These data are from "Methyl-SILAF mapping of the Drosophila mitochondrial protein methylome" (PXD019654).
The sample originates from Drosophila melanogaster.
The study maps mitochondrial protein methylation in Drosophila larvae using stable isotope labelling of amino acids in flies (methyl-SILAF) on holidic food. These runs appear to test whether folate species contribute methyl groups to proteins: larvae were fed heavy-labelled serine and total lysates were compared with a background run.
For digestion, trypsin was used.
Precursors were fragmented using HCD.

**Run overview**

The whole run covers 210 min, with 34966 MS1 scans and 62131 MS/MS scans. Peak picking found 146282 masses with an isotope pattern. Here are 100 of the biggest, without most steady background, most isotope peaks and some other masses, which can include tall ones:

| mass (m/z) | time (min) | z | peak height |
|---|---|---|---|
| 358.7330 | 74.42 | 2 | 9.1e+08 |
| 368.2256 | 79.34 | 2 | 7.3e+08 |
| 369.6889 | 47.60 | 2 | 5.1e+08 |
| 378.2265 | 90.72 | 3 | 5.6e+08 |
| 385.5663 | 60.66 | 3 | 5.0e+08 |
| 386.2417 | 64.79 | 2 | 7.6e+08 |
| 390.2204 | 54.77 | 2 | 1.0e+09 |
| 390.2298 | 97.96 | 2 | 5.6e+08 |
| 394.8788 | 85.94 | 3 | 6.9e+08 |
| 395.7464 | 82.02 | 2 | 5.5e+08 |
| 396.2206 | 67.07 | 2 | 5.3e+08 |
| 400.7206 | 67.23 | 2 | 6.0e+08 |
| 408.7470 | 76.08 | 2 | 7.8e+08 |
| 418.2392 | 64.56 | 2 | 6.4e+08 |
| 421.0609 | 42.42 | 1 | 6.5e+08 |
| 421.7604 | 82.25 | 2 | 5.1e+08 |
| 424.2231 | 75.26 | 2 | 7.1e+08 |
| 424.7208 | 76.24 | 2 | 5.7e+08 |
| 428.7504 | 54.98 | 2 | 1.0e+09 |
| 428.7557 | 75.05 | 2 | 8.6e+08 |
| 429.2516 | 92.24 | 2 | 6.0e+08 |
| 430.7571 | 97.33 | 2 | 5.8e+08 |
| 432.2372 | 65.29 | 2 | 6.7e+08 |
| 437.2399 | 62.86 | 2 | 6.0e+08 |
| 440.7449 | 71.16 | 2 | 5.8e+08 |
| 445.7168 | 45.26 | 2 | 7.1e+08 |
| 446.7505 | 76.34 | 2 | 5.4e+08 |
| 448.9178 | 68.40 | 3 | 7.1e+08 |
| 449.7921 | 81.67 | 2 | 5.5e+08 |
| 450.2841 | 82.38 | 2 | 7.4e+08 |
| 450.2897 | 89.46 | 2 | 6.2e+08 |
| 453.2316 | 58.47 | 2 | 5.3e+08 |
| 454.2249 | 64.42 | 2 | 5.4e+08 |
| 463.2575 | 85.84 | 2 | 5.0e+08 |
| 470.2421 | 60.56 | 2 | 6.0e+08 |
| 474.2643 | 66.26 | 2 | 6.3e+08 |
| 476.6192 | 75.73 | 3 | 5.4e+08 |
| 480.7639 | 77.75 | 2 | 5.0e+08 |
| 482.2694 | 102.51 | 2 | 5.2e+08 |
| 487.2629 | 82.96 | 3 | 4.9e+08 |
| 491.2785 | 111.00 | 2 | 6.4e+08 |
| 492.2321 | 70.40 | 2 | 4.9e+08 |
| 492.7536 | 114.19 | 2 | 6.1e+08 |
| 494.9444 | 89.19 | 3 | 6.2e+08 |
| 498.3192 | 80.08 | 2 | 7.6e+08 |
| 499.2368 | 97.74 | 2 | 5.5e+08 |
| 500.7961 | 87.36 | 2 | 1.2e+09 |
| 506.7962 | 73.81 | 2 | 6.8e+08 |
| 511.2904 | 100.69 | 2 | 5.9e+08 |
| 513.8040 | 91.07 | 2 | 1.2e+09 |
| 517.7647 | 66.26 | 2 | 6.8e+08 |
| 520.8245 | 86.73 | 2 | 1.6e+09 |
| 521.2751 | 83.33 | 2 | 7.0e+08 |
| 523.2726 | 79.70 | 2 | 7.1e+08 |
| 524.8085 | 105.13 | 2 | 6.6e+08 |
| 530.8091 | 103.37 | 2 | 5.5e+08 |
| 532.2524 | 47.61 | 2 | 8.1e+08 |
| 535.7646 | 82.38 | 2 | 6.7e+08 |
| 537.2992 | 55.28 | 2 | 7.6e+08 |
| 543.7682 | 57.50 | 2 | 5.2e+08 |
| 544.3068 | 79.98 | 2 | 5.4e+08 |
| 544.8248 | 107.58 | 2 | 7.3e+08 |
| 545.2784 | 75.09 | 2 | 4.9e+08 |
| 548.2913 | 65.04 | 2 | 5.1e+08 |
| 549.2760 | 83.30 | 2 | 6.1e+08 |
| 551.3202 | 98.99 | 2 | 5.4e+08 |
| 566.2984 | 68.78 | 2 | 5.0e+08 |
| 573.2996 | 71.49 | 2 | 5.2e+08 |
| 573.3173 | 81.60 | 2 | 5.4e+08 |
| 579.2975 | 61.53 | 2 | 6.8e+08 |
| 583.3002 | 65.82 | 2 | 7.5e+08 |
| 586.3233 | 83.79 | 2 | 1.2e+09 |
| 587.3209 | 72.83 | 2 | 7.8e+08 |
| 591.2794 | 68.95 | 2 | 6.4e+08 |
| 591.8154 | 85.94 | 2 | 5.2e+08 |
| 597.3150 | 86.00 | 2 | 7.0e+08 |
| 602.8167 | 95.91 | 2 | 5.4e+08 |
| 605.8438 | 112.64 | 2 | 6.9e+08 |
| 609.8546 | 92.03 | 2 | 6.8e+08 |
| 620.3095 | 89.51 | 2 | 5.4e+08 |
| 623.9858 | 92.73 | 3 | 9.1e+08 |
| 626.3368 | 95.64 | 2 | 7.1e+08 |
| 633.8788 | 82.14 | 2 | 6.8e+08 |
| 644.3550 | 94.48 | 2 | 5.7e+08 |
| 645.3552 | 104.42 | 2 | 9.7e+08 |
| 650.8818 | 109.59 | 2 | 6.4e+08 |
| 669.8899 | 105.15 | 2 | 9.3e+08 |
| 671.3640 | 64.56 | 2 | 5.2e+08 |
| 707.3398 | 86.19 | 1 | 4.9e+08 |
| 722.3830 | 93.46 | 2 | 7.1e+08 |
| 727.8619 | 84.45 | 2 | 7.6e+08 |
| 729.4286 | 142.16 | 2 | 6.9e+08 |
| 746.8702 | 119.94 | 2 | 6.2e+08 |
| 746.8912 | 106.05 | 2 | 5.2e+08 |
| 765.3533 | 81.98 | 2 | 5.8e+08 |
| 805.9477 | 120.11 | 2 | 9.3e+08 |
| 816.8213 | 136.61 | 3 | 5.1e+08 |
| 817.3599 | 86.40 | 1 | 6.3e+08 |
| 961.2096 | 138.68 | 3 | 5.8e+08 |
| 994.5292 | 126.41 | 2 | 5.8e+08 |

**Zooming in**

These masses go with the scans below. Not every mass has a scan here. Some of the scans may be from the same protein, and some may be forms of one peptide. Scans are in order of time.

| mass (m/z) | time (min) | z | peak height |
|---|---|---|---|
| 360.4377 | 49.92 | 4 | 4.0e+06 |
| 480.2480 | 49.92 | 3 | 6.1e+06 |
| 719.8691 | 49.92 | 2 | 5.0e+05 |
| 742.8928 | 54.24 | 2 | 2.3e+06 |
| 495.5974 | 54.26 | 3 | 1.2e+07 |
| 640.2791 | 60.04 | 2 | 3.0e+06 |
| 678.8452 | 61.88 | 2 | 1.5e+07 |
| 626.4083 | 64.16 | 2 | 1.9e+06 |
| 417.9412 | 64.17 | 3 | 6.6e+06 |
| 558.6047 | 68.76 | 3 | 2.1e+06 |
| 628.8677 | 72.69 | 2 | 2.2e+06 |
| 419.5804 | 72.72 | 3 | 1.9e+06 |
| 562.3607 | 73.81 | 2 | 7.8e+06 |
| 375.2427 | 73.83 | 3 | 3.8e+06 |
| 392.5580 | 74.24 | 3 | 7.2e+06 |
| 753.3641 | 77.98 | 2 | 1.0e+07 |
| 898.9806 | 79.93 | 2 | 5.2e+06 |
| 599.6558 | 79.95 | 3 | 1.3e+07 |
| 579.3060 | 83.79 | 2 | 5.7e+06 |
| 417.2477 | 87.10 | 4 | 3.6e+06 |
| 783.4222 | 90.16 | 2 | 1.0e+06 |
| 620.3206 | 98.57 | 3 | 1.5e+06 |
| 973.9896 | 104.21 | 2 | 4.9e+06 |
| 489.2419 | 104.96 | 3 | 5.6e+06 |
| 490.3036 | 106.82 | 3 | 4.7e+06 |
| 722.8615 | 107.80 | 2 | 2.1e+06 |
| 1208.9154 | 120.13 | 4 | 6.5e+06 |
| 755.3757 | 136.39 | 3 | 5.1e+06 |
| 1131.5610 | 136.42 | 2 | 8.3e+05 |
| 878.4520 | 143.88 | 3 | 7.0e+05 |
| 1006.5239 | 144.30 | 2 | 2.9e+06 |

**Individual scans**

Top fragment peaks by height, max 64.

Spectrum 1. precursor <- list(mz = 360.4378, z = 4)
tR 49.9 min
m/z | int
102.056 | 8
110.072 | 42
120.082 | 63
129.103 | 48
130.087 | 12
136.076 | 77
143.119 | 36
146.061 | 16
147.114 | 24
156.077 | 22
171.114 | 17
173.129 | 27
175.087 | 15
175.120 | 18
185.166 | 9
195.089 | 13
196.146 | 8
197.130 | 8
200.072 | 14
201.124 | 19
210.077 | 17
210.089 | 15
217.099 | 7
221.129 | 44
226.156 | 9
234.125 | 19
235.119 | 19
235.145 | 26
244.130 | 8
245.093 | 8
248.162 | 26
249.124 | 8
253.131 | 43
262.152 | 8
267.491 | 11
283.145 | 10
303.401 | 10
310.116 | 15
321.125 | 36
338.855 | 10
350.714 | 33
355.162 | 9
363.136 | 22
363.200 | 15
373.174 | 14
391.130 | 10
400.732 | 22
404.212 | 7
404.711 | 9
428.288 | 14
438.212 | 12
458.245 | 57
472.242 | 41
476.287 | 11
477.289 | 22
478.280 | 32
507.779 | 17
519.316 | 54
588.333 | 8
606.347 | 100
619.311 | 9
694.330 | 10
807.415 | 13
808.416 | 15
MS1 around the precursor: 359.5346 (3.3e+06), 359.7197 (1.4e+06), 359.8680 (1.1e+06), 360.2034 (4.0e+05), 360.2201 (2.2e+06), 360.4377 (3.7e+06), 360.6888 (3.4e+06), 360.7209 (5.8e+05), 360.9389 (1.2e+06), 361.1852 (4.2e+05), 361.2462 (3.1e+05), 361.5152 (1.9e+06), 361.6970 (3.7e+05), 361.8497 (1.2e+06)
Rank 1: NFYVDGHKPKPH
Assignment confidence: 99%
Protein: Adrenodoxin-like protein 1, mitochondrial (Fdx1, P37193)
Identified fragments:
110.072	immonium H
120.082	immonium F
136.076	immonium Y
156.077	y1
234.125	a2
235.119	y2-H2O
245.093	b2-NH3
253.131	y2
267.491	y7+++
310.116	internal DGH
338.855	y9+++
400.732	y7++
438.212	internal DGHK
458.245	y8++
478.280	y4
507.779	y9++

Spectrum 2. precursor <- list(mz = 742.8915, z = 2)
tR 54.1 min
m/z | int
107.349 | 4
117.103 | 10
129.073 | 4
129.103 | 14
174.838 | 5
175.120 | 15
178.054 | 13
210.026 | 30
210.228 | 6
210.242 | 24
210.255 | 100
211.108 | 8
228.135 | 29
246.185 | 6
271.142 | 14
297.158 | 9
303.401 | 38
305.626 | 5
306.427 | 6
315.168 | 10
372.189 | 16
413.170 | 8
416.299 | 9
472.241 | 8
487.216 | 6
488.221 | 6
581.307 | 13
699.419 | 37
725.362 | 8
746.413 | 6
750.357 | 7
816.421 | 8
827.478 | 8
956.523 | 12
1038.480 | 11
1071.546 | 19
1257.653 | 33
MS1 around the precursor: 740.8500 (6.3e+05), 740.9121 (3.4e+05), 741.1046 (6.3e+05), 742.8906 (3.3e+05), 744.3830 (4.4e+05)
Rank 1: VQSVDEQPGEIRK
Assignment confidence: 99%
Protein: Mitochondrial ribosomal protein S34 (mRpS34, Q9VV39)
Identified fragments:
129.103	y1-H2O
211.108	b2-NH3
228.135	b2
297.158	b3-H2O
315.168	b3
416.299	y3
699.419	y6
827.478	y7
956.523	y8
1071.546	y9
1257.653	y11

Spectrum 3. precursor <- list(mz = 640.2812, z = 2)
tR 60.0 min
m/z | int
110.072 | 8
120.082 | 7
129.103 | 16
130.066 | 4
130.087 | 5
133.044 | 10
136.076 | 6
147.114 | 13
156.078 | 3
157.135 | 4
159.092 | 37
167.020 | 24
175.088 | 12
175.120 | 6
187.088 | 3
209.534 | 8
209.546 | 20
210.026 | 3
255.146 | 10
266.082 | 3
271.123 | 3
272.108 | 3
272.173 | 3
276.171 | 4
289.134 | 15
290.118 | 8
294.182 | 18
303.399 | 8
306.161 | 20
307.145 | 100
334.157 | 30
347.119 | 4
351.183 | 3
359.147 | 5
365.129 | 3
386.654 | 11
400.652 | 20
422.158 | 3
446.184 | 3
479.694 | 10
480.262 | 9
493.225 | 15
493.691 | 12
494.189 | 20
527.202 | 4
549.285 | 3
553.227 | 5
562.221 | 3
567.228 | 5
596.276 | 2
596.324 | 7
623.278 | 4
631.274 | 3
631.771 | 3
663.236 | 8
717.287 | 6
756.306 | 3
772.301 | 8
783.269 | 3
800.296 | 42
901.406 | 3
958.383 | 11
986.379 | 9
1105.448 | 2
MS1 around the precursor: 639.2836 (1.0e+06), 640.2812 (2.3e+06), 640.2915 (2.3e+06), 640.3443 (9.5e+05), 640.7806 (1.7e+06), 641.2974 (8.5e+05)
Rank 1: RC[+57.0215]EC[+57.0215]GHWFK
Assignment confidence: 99%
Protein: RH49324p (COX5B, Q86NN8)
Identified fragments:
110.072	immonium H
120.082	immonium F
129.103	y1-H2O
130.087	y1-NH3
133.044	immonium C(cam)
147.114	y1
159.092	immonium W
276.171	y2-H2O
294.182	y2
400.652	b6++
446.184	b3
480.262	y3
493.691	b7++
553.227	y8-H2O++
567.228	b8++
631.274	prec-H2O++
631.771	prec-NH3++
663.236	b5
772.301	a6
783.269	b6-NH3
800.296	b6
958.383	a7
986.379	b7
1105.448	y8-H2O

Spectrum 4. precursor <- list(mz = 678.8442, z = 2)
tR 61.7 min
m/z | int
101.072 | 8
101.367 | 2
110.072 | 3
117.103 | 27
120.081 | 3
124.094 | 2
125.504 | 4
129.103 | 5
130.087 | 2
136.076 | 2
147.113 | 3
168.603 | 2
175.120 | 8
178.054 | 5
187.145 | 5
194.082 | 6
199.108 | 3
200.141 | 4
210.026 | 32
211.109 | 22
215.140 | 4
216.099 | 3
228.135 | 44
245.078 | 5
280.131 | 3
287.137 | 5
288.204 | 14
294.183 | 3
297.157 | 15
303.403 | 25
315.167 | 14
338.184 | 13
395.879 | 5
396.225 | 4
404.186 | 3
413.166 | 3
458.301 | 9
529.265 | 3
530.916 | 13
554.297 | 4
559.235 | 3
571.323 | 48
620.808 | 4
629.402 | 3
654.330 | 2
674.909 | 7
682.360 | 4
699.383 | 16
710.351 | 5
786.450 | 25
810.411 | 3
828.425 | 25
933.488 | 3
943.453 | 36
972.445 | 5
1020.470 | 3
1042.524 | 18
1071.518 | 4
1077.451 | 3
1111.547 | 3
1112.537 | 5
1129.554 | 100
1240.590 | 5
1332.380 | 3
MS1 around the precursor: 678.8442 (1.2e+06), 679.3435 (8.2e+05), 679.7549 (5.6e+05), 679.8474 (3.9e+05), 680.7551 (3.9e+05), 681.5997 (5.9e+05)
Against scan 2, this peptide measures about 128.09 Da lighter. Shared peaks include scan 2's b2 and b3. Shifted by that mass: scan 2's y3 to 288.204 (y2 here), y6 to 571.323 (y5 here), y7 to 699.383 (y6 here), y8 to 828.425 (y7 here), y9 to 943.453 (y8 here).
Rank 1: VQSVDEQPGEIR
Assignment confidence: 99%
Protein: Mitochondrial ribosomal protein S34 (mRpS34, Q9VV39)
Identified fragments:
101.072	immonium Q
175.120	y1
200.141	a2
211.109	b2-NH3
216.099	internal QS
228.135	b2
245.078	internal DE
288.204	y2
297.157	b3-H2O
315.167	b3
396.225	b4-H2O
529.265	b5
554.297	y5-NH3
571.323	y5
682.360	y6-NH3
699.383	y6
810.411	y7-H2O
828.425	y7
943.453	y8
1042.524	y9
1111.547	y10-H2O
1112.537	y10-NH3
1129.554	y10
1240.590	y11-NH3

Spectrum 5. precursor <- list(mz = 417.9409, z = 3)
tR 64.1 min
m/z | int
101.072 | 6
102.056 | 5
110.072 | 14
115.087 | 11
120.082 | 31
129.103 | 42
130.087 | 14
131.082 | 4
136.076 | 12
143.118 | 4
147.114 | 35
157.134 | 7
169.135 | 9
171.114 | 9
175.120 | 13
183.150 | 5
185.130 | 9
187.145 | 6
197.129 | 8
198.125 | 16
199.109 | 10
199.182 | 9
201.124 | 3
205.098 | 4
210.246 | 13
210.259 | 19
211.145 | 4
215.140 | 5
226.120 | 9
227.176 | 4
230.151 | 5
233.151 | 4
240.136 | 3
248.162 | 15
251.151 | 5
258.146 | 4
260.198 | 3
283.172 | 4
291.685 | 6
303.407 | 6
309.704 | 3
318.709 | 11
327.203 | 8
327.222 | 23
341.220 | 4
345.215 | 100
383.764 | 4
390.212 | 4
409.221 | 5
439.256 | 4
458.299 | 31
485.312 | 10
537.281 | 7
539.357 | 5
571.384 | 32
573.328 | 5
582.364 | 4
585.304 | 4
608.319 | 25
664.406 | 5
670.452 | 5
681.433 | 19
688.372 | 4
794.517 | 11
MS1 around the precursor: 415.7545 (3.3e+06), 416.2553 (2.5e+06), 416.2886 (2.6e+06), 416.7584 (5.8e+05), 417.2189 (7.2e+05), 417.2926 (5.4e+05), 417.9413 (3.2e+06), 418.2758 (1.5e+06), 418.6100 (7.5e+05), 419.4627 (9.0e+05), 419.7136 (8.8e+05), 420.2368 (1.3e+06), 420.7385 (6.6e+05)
Rank 1: KKVEPVILPTK
Assignment confidence: 99%
Protein: Mitochondrial ribosomal protein S34 (mRpS34, Q9VV39)
Identified fragments:
102.056	immonium E
129.103	b2++
130.087	y1-NH3
147.114	y1
169.135	internal PV-CO
171.114	internal PT-CO
183.150	internal LP-CO
197.129	internal PV
199.109	internal PT
199.182	internal IL-CO
211.145	internal LP
227.176	internal IL
230.151	y2-H2O
248.162	y2
283.172	b5-NH3++
291.685	b5++
327.203	y3-H2O
341.220	b6++
345.215	y3
439.256	internal EPVI
458.299	y4
485.312	b4
571.384	y5
582.364	b5
664.406	b6-NH3
670.452	y6
681.433	b6
794.517	b7

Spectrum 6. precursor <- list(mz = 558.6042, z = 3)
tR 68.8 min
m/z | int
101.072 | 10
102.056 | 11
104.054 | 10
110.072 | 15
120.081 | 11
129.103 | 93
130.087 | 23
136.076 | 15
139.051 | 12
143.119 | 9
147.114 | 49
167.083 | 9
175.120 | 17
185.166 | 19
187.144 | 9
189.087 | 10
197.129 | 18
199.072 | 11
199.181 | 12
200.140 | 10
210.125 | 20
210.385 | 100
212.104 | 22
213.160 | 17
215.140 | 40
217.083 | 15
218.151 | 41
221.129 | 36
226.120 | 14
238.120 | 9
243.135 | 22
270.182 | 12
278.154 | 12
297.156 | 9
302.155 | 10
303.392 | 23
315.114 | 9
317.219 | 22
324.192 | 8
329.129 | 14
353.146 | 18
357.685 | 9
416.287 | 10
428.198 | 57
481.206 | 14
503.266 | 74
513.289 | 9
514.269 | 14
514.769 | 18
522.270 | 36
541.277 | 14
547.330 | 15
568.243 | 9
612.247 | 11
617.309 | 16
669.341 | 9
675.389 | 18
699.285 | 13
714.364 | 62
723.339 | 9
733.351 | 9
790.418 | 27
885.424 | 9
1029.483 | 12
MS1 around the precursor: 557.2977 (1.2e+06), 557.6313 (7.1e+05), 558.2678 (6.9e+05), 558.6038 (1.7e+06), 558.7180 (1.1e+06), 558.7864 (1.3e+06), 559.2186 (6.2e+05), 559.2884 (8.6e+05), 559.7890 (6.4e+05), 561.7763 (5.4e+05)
Rank 1: ELVSEETGNPNPQMK selected as M+1
Assignment confidence: 99%
Protein: Mitochondrial ribosomal protein S34 (mRpS34, Q9VV39)
Identified fragments:
101.072	immonium Q
102.056	a1
104.054	immonium M
129.103	y1-H2O
130.087	y1-NH3
147.114	y1
215.140	a2
243.135	b2
278.154	y2
324.192	b3-H2O
357.685	y6++
503.266	y4
617.309	y5
714.364	y6
885.424	y8

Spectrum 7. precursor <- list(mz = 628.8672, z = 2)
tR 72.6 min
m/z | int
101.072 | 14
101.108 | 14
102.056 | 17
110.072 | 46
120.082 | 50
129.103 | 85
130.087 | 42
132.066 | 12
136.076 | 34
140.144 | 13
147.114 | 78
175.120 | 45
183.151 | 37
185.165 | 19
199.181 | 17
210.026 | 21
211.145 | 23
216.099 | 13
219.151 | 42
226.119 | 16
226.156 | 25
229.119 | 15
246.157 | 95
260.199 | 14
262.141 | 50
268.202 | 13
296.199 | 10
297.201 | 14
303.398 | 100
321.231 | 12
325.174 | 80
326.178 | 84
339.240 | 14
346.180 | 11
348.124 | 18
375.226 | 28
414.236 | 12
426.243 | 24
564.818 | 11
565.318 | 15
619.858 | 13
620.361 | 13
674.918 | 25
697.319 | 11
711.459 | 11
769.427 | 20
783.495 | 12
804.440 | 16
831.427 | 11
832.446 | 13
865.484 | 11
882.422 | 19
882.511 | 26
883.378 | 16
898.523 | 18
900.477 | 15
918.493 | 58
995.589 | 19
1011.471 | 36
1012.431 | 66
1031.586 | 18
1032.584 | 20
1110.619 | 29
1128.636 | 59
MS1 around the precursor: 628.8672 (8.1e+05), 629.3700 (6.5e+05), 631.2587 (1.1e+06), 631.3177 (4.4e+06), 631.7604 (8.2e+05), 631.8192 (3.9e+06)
Rank 1: KPINTNTLLDK
Assignment confidence: 99%
Protein: IP03739p (Q4QPS4)
Identified fragments:
101.108	a1
129.103	y1-H2O
130.087	y1-NH3
147.114	y1
226.156	b2
262.141	y2
321.231	b3-H2O
326.178	b6-NH3++
339.240	b3
375.226	y3
564.818	y10++
565.318	y10++ iso1
619.858	prec-H2O++
620.361	prec-H2O++ iso1
769.427	b7
865.484	b8-NH3
882.511	b8
900.477	y8-H2O
918.493	y8
995.589	b9
1031.586	y9
1032.584	y9 iso1
1110.619	b10
1128.636	y10

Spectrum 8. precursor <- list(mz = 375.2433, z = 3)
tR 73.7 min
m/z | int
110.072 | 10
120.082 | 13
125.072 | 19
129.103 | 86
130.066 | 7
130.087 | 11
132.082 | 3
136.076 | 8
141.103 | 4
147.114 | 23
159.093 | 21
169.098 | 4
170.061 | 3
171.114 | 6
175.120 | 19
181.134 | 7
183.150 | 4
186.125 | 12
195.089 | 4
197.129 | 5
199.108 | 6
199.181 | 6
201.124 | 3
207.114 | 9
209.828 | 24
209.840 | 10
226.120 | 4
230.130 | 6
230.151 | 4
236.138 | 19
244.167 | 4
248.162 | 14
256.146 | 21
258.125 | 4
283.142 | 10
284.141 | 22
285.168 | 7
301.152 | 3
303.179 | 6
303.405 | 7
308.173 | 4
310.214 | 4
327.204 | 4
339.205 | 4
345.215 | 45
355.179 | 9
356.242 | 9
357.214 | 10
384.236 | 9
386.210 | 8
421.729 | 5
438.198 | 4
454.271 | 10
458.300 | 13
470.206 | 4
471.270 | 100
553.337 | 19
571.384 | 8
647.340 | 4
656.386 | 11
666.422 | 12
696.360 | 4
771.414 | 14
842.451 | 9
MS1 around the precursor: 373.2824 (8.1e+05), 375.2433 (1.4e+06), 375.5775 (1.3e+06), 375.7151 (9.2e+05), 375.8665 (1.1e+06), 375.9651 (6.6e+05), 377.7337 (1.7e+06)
Compared with scan 5, this peptide measures about 128.09 Da lighter. Recurring here: scan 5's y1, y2, y3, y4 and y5. Moved by the same mass: that scan's b4 to 357.214 (b3 here), b5 to 454.271 (b4 here), b6 to 553.337 (b5 here), b7 to 666.422 (b6 here).
Rank 1: KVEPVILPTK
Assignment confidence: 99%
Protein: Mitochondrial ribosomal protein S34 (mRpS34, Q9VV39)
Identified fragments:
129.103	y1-H2O
130.087	y1-NH3
147.114	y1
230.151	y2-H2O
248.162	y2
310.214	internal PVI
327.204	y3-H2O
339.205	b3-H2O
345.215	y3
357.214	b3
454.271	b4
458.300	y4
553.337	b5
571.384	y5
666.422	b6

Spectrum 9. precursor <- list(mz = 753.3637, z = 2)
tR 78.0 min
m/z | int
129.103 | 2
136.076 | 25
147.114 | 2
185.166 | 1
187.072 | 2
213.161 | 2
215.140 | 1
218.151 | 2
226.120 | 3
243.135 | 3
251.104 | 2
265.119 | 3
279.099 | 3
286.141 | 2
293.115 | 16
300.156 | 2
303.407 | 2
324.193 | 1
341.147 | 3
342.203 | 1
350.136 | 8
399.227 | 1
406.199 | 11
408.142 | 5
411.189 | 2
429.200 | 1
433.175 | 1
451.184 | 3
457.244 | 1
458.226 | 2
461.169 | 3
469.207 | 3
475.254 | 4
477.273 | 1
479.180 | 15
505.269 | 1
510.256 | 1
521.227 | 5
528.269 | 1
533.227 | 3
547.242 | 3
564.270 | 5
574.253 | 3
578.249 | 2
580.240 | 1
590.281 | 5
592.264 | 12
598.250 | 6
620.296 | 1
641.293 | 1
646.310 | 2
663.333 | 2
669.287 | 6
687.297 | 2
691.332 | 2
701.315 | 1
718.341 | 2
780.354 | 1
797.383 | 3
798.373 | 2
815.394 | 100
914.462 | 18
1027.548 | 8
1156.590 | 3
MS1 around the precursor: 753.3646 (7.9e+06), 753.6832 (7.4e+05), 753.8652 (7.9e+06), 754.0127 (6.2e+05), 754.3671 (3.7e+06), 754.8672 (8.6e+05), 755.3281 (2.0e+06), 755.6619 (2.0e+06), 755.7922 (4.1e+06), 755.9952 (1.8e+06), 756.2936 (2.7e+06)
Rank 1: ADYELVPQDQEAK
Assignment confidence: 99%
Protein: Mitochondrial ribosomal protein S34 (mRpS34, Q9VV39)
Identified fragments:
129.103	y1-H2O
136.076	immonium Y
147.114	y1
185.166	internal LV-CO
187.072	b2
213.161	internal LV
215.140	internal EL-CO
218.151	y2
226.120	internal PQ
243.135	internal EL
251.104	internal DY-CO
265.119	internal YE-CO
279.099	internal DY
293.115	internal YE
324.193	internal ELV-H2O
341.147	internal PQD
342.203	internal ELV
350.136	b3
406.199	internal YEL
408.142	internal DYE
451.184	a4
457.244	y4-H2O
458.226	y4-NH3
461.169	b4-H2O
469.207	internal PQDQ
475.254	y4
479.180	b4
505.269	y9-H2O++
521.227	internal DYEL
564.270	a5
574.253	b5-H2O
590.281	y5
592.264	b5
598.250	internal PQDQE
663.333	a6
669.287	internal PQDQEA
691.332	b6
701.315	y6-NH3
718.341	y6
797.383	y7-H2O
798.373	y7-NH3
815.394	y7
914.462	y8
1027.548	y9
1156.590	y10

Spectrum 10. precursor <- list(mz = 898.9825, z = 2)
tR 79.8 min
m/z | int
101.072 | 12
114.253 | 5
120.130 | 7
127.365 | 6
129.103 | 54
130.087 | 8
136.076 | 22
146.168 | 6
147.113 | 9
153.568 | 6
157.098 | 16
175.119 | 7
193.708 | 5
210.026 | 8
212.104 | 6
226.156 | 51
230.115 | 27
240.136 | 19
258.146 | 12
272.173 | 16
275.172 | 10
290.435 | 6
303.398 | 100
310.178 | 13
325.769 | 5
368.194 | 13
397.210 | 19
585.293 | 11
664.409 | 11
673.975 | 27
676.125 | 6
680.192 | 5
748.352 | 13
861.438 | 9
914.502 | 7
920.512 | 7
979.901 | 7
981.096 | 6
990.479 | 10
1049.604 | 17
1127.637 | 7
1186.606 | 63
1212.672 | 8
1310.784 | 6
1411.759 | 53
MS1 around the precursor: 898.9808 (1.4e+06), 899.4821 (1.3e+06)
Rank 1: GVTQPKPVEIYSTSYK
Assignment confidence: 99%
Protein: Mitochondrial ribosomal protein S34 (mRpS34, Q9VV39)
Identified fragments:
101.072	immonium Q
129.103	a2
130.087	y1-NH3
136.076	immonium Y
147.113	y1
157.098	b2
212.104	internal TQ-H2O
226.156	internal PK
230.115	internal TQ
240.136	b3-H2O
258.146	b3
310.178	y2
368.194	b4-H2O
397.210	y3
585.293	y5
664.409	internal PKPVEI
748.352	y6
861.438	y7
990.479	y8
1049.604	b10
1186.606	y10
1212.672	b11
1411.759	y12

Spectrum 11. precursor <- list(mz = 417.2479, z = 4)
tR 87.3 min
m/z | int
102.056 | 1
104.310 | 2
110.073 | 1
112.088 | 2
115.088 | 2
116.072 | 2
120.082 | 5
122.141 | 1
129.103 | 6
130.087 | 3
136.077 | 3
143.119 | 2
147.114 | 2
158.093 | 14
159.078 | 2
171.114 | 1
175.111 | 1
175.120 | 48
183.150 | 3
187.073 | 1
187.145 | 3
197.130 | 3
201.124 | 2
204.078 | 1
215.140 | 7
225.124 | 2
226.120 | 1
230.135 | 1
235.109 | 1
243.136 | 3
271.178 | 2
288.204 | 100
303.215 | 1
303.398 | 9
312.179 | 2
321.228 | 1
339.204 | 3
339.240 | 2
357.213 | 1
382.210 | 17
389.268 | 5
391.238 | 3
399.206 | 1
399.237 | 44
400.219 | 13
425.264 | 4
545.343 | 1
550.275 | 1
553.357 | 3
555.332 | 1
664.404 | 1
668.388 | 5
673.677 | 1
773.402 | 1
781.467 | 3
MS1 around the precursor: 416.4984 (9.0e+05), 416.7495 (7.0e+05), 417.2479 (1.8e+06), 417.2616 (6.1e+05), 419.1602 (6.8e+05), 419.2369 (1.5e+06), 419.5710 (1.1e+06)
Rank 1: KPIN[+0.9840]TNTLLDKLHR selected as M+2
Assignment confidence: 55%
Could also be: KPINTN[+0.9840]TLLDKLHR selected as M+2 - 15%; KPINTNTLLDKLHR selected as M+3 - 15%
The extra dalton could be deamidation or an isotope peak.
Protein: IP03739p (Q4QPS4)
Identified fragments, assuming the first:
110.073	immonium H
112.088	immonium R-NH3
158.093	y1-NH3
175.120	y1
312.179	y2
321.228	b3-H2O
339.240	b3
357.213	internal LDK
391.238	y6++
425.264	y3
553.357	y4
555.332	y9++
668.388	y5
781.467	y6

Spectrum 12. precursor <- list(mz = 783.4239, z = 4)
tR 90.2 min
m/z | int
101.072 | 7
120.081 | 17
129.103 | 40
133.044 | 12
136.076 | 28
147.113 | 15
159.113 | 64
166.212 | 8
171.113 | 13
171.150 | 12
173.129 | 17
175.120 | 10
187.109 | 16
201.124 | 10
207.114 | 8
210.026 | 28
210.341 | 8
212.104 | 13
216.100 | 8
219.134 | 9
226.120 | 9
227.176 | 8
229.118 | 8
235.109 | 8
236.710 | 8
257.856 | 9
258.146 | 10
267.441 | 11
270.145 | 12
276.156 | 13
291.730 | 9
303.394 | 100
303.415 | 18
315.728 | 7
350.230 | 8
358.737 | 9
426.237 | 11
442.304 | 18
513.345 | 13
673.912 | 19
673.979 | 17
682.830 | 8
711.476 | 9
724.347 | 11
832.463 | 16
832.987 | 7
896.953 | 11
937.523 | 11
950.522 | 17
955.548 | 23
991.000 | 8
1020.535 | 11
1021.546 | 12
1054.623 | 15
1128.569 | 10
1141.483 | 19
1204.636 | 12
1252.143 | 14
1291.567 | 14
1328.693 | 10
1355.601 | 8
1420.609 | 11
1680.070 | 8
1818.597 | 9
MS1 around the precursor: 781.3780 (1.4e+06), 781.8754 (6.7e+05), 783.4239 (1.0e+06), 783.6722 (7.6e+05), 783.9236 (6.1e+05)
Rank 1: unidentified

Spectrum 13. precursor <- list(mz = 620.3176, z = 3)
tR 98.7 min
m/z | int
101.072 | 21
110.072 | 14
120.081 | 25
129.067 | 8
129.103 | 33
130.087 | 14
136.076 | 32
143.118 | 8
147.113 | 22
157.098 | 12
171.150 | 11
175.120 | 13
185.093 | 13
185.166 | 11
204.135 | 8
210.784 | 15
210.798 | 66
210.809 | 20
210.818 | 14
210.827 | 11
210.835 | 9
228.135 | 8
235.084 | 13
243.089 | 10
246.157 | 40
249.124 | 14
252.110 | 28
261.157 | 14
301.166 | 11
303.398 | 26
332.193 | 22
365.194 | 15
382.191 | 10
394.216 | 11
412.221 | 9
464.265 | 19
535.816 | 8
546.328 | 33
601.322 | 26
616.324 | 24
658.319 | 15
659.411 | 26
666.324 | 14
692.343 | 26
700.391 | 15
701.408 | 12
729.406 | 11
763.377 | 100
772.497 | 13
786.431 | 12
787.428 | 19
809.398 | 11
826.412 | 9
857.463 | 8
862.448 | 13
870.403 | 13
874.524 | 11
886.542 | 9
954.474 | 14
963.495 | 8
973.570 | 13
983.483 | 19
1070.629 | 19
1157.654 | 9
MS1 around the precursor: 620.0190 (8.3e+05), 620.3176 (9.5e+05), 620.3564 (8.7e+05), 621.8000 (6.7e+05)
Rank 1: GAGTKENPN[+0.9840]LIPSAFDAR
Assignment confidence: 90%
Protein: RH49324p (COX5B, Q86NN8)
Identified fragments:
101.072	a2
120.081	immonium F
129.067	b2
175.120	y1
246.157	y2
382.191	y7++
601.322	y11++
658.319	b7
666.324	y6
763.377	y7
870.403	b9
983.483	b10

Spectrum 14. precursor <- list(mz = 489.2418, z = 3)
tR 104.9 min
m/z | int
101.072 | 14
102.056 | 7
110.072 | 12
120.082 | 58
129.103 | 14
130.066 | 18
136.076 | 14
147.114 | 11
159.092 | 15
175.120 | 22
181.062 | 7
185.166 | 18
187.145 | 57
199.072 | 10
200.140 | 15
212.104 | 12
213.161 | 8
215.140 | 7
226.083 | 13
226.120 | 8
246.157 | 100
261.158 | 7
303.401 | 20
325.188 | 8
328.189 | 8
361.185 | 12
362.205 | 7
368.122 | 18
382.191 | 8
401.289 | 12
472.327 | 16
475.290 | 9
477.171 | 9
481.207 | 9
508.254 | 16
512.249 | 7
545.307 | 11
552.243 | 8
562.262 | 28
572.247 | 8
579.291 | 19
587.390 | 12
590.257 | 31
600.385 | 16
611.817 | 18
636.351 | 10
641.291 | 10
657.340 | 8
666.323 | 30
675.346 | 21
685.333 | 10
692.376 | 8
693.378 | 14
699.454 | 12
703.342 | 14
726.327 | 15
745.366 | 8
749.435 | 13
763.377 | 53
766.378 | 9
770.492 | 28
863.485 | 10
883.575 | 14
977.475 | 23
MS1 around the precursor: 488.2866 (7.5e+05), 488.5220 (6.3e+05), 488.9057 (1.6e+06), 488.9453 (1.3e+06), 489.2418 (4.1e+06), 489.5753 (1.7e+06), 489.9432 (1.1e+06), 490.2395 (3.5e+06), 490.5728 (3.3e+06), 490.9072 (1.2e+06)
Against scan 13, the neutral mass is about 393.23 Da lighter. The peaks in common include scan 13's y1, y2, y6, y7 and y7++. Moved by the same mass: scan 13's b9 to 477.171 (b4 here), b10 to 590.257 (b5 here).
Rank 1: ENPNLIPSAFDAR and a sodium ion in place of a proton (+21.982 Da), position not fixed by the fragments
Assignment confidence: 90%
Protein: RH49324p (COX5B, Q86NN8)
Identified fragments:
120.082	immonium F
175.120	y1
246.157	y2
325.188	internal PNL
361.185	y3
382.191	y7++
477.171	b4
508.254	y4
562.262	y5-NH3
572.247	b5-H2O
579.291	y5
590.257	b5
666.323	y6
675.346	a6
685.333	b6-H2O
703.342	b6
745.366	y7-H2O
763.377	y7

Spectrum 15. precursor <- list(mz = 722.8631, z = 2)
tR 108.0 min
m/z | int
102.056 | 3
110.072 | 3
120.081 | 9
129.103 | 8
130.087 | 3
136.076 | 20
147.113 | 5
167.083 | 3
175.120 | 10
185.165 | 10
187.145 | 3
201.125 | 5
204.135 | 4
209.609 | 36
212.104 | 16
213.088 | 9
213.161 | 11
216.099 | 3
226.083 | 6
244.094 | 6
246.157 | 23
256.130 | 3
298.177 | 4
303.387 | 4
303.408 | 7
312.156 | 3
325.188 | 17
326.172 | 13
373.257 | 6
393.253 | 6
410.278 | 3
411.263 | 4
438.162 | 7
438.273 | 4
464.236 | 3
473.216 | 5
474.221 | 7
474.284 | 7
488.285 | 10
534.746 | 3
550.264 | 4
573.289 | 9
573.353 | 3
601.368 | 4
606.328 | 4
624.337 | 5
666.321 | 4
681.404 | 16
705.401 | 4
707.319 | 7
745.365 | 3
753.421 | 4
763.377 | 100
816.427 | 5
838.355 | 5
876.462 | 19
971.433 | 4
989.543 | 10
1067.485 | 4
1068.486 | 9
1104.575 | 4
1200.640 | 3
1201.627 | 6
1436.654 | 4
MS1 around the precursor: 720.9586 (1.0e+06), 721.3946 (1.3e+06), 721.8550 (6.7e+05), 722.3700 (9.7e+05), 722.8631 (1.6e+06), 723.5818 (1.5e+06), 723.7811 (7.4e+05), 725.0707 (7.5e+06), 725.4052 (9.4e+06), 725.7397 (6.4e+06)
Against scan 13, the neutral mass is about 414.22 Da lighter. The peaks in common include that scan's y1, y2, y6 and y7. Shifted by that mass: that scan's b7 to 244.094 (b2 here).
Rank 1: ENPN[+0.9840]LIPSAFDAR
Assignment confidence: 98%
Protein: RH49324p (COX5B, Q86NN8)
Identified fragments:
102.056	a1
120.081	immonium F
175.120	y1
216.099	a2
226.083	b2-H2O
244.094	b2
246.157	y2
256.130	internal PSA
298.177	internal IPS
326.172	internal PN[+0.9840]L
411.263	internal LIPS
438.162	b4-H2O
666.321	y6
745.365	y7-H2O
763.377	y7
876.462	y8
989.543	y9
1104.575	y10
1201.627	y11

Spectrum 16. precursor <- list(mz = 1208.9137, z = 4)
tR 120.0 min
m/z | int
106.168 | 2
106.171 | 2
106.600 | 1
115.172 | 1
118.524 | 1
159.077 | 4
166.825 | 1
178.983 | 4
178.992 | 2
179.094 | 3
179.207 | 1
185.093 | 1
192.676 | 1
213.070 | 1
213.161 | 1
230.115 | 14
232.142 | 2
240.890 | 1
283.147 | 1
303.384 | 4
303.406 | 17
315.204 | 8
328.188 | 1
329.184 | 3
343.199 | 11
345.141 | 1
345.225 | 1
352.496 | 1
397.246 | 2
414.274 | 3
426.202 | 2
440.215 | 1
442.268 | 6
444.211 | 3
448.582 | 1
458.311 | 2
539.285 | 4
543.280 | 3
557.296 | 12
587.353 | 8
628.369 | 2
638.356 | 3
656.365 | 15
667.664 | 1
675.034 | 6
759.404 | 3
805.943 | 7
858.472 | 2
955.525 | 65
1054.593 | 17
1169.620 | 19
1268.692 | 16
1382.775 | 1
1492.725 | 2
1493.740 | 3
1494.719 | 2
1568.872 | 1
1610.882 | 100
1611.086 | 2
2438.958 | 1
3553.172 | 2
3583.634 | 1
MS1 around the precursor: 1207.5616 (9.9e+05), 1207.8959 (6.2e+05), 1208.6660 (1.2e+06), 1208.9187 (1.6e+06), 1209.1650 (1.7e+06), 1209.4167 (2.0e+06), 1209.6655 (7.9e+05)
Rank 1: no confident match

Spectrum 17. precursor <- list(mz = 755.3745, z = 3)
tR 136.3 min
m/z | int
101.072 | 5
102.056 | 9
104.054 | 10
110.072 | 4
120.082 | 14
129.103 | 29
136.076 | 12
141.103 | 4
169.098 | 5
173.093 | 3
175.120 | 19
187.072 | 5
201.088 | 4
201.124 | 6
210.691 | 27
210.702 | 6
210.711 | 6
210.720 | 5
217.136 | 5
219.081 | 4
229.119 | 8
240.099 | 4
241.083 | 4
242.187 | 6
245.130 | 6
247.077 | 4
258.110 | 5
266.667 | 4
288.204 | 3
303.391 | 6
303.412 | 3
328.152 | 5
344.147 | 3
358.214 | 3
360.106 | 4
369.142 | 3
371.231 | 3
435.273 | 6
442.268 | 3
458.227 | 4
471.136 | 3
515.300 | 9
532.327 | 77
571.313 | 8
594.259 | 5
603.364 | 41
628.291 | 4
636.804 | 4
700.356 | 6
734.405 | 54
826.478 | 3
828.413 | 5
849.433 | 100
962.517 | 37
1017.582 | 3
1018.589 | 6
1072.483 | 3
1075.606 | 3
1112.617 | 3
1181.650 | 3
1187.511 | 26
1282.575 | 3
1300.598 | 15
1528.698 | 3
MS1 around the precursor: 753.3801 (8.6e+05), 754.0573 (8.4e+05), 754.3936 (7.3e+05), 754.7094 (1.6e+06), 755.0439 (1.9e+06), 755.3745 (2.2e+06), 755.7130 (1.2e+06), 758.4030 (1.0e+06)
Rank 1: LKEAEEQEDDLLDMAPFLR selected as M+2
Assignment confidence: 99%
Protein: Adrenodoxin-like protein 1, mitochondrial (Fdx1, P37193)
Identified fragments:
101.072	immonium Q
102.056	immonium E
104.054	immonium M
120.082	immonium F
141.103	internal AP-CO
169.098	internal AP
173.093	internal EA-CO
175.120	y1
201.088	internal EA
201.124	internal DL-CO
217.136	internal PF-CO
219.081	internal DM-CO
229.119	internal DL
240.099	internal EQ-H2O
242.187	b2
245.130	internal PF
247.077	internal DM
258.110	internal EQ
266.667	y4++
288.204	y2
344.147	internal DDL
358.214	internal PFL
360.106	internal EDD
371.231	b3
435.273	y3
442.268	b4
458.227	internal KEAE
515.300	y4-NH3
532.327	y4
571.313	b5
594.259	b10++
603.364	y5
700.356	b6
734.405	y6
828.413	b7
849.433	y7
962.517	y8
1072.483	b9
1075.606	y9
1187.511	b10
1282.575	b11-H2O
1300.598	b11
1528.698	b13

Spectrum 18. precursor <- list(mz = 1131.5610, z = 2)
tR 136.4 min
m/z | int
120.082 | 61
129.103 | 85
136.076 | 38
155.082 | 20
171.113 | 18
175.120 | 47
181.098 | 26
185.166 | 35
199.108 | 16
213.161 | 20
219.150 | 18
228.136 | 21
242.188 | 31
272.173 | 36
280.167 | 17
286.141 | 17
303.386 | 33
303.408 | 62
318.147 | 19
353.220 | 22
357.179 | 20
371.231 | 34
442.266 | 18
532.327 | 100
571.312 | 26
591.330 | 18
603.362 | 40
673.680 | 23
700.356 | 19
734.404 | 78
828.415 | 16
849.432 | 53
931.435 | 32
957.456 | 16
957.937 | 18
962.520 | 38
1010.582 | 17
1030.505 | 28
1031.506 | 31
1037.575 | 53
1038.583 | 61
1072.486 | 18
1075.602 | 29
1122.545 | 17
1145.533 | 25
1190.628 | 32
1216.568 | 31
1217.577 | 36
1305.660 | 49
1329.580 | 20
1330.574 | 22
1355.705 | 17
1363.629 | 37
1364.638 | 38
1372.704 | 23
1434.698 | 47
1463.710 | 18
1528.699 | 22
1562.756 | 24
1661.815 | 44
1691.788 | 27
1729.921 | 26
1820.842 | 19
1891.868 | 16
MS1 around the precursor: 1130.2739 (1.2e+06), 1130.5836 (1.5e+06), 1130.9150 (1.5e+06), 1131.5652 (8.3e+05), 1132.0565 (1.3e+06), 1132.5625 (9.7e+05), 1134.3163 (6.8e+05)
Rank 1: LKEAEEQEDDLLDMAPFLR
Assignment confidence: 99%
Protein: Adrenodoxin-like protein 1, mitochondrial (Fdx1, P37193)
Identified fragments:
120.082	immonium F
175.120	y1
242.188	b2
353.220	b3-H2O
371.231	b3
442.266	b4
532.327	y4
571.312	b5
603.362	y5
700.356	b6
734.404	y6
828.415	b7
849.432	y7
957.456	b8
962.520	y8
1072.486	b9
1075.602	y9
1122.545	prec-H2O++
1190.628	y10
1305.660	y11
1434.698	y12
1528.699	b13
1562.756	y13
1691.788	y14
1820.842	y15
1891.868	y16

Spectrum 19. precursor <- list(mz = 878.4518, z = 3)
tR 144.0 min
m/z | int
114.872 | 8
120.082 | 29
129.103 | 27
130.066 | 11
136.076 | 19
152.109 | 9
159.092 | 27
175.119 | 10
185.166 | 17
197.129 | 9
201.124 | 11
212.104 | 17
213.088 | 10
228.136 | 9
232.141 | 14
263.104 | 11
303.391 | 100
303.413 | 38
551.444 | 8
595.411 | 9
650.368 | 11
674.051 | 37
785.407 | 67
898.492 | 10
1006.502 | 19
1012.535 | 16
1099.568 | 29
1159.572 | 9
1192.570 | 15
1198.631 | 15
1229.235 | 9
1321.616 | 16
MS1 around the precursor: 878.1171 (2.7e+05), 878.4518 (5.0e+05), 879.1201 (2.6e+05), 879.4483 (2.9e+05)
Rank 1: TTDFRGNTLWELVSNLPNWGVGR selected as M+1
Assignment confidence: 90%
Protein: Mitochondrial ribosomal protein S34 (mRpS34, Q9VV39)
Identified fragments:
120.082	immonium F
159.092	immonium W
175.119	y1
212.104	internal PN
228.136	internal NL
232.141	y2
263.104	internal DF
785.407	y7
898.492	y8
1006.502	b9
1012.535	y9
1099.568	y10
1192.570	b10
1198.631	y11
1321.616	b11

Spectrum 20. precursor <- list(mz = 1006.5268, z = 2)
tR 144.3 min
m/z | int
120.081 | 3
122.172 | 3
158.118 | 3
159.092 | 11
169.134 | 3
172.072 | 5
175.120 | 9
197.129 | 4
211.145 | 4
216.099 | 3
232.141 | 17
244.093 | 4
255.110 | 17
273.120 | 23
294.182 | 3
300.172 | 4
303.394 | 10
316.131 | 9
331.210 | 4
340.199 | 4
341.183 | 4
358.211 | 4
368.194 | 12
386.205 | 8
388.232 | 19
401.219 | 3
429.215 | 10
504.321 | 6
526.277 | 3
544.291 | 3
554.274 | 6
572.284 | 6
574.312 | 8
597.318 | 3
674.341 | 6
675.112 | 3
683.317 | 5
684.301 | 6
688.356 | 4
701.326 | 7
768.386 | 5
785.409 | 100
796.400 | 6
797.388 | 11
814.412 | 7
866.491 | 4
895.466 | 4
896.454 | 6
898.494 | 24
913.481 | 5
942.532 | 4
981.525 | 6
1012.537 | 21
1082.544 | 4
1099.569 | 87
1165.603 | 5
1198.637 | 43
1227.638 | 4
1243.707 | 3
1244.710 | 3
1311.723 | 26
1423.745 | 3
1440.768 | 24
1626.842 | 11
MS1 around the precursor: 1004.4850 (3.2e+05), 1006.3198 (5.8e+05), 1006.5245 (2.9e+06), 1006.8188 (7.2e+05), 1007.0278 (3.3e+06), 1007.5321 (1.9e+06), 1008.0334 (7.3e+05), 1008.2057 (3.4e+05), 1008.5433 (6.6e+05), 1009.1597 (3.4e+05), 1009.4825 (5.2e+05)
Rank 1: GNTLWELVSNLPNWGVGR
Assignment confidence: 99%
Protein: Mitochondrial ribosomal protein S34 (mRpS34, Q9VV39)
Identified fragments:
159.092	immonium W
172.072	b2
175.120	y1
211.145	internal LP
216.099	internal NT
232.141	y2
255.110	b3-H2O
273.120	b3
300.172	internal LW
316.131	internal WE
331.210	y3
358.211	a4
368.194	b4-H2O
386.205	b4
388.232	y4
401.219	internal TLW
429.215	internal LWE
544.291	a5
554.274	b5-H2O
572.284	b5
574.312	y5
683.317	b6-H2O
684.301	b6-NH3
688.356	y6
701.326	b6
768.386	y7-NH3
785.409	y7
796.400	b7-H2O
797.388	b7-NH3
814.412	b7
895.466	b8-H2O
896.454	b8-NH3
898.494	y8
913.481	b8
1012.537	y9
1082.544	y10-NH3
1099.569	y10
1198.637	y11
1227.638	b11
1311.723	y12
1423.745	y13-NH3
1440.768	y13
1626.842	y14

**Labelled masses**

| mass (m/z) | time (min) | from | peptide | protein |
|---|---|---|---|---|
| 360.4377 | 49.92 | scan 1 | NFYVDGHKPKPH | Fdx1 |
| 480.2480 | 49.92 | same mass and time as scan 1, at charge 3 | NFYVDGHKPKPH | Fdx1 |
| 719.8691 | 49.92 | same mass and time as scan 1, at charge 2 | NFYVDGHKPKPH | Fdx1 |
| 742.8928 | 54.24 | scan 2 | VQSVDEQPGEIRK | mRpS34 |
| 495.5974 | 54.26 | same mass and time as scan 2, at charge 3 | VQSVDEQPGEIRK | mRpS34 |
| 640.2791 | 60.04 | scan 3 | RC[+57.0215]EC[+57.0215]GHWFK | COX5B |
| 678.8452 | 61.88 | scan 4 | VQSVDEQPGEIR | mRpS34 |
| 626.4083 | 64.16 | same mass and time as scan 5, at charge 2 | KKVEPVILPTK | mRpS34 |
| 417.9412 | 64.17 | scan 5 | KKVEPVILPTK | mRpS34 |
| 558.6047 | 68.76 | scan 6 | ELVSEETGNPNPQMK selected as M+1 | mRpS34 |
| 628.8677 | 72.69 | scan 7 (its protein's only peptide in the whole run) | KPINTNTLLDK | IP03739p (Q4QPS4) (rests on one peptide) |
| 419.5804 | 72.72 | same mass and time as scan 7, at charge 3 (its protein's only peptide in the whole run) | KPINTNTLLDK | IP03739p (Q4QPS4) (rests on one peptide) |
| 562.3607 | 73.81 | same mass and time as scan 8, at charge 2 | KVEPVILPTK | mRpS34 |
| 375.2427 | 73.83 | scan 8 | KVEPVILPTK | mRpS34 |
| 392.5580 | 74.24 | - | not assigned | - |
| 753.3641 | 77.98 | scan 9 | ADYELVPQDQEAK | mRpS34 |
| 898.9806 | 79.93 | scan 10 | GVTQPKPVEIYSTSYK | mRpS34 |
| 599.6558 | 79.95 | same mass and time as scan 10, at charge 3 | GVTQPKPVEIYSTSYK | mRpS34 |
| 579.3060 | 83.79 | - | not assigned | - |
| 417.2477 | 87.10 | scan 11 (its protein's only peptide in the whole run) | KPIN[+0.9840]TNTLLDKLHR selected as M+2 (uncertain) | IP03739p (Q4QPS4) (rests on one peptide) |
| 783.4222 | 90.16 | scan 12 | not assigned | - |
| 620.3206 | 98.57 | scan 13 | GAGTKENPN[+0.9840]LIPSAFDAR | COX5B |
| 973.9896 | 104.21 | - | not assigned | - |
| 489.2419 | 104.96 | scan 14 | ENPNLIPSAFDAR, carrying a sodium ion in place of a proton (+21.982 Da) at an undetermined site | COX5B |
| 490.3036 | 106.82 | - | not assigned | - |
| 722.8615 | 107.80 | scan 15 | ENPN[+0.9840]LIPSAFDAR | COX5B |
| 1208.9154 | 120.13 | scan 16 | not assigned | - |
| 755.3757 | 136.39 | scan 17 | LKEAEEQEDDLLDMAPFLR selected as M+2 | Fdx1 |
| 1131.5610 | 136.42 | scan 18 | LKEAEEQEDDLLDMAPFLR | Fdx1 |
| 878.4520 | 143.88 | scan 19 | TTDFRGNTLWELVSNLPNWGVGR selected as M+1 | mRpS34 |
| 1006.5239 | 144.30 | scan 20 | GNTLWELVSNLPNWGVGR | mRpS34 |

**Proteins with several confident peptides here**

- Scans 1, 17 and 18: 2 peptides of Adrenodoxin-like protein 1, mitochondrial (Fdx1, P37193). These scans cover residues 115-133 and 161-172 of its 172 residues.
- Scans 2, 4, 5, 6, 8, 9, 10, 19 and 20: 9 peptides of Mitochondrial ribosomal protein S34 (mRpS34, Q9VV39). These scans cover residues 12-34, 55-67, 78-106, 112-122 and 131-145 of its 188 residues.
- Scans 3, 13, 14 and 15: 3 peptides of RH49324p (COX5B, Q86NN8). These scans cover residues 97-114 and 139-147 of its 154 residues.
- Scans 7 and 11: 2 peptides of IP03739p (Q4QPS4). These scans cover residues 12-25 of its 78 residues.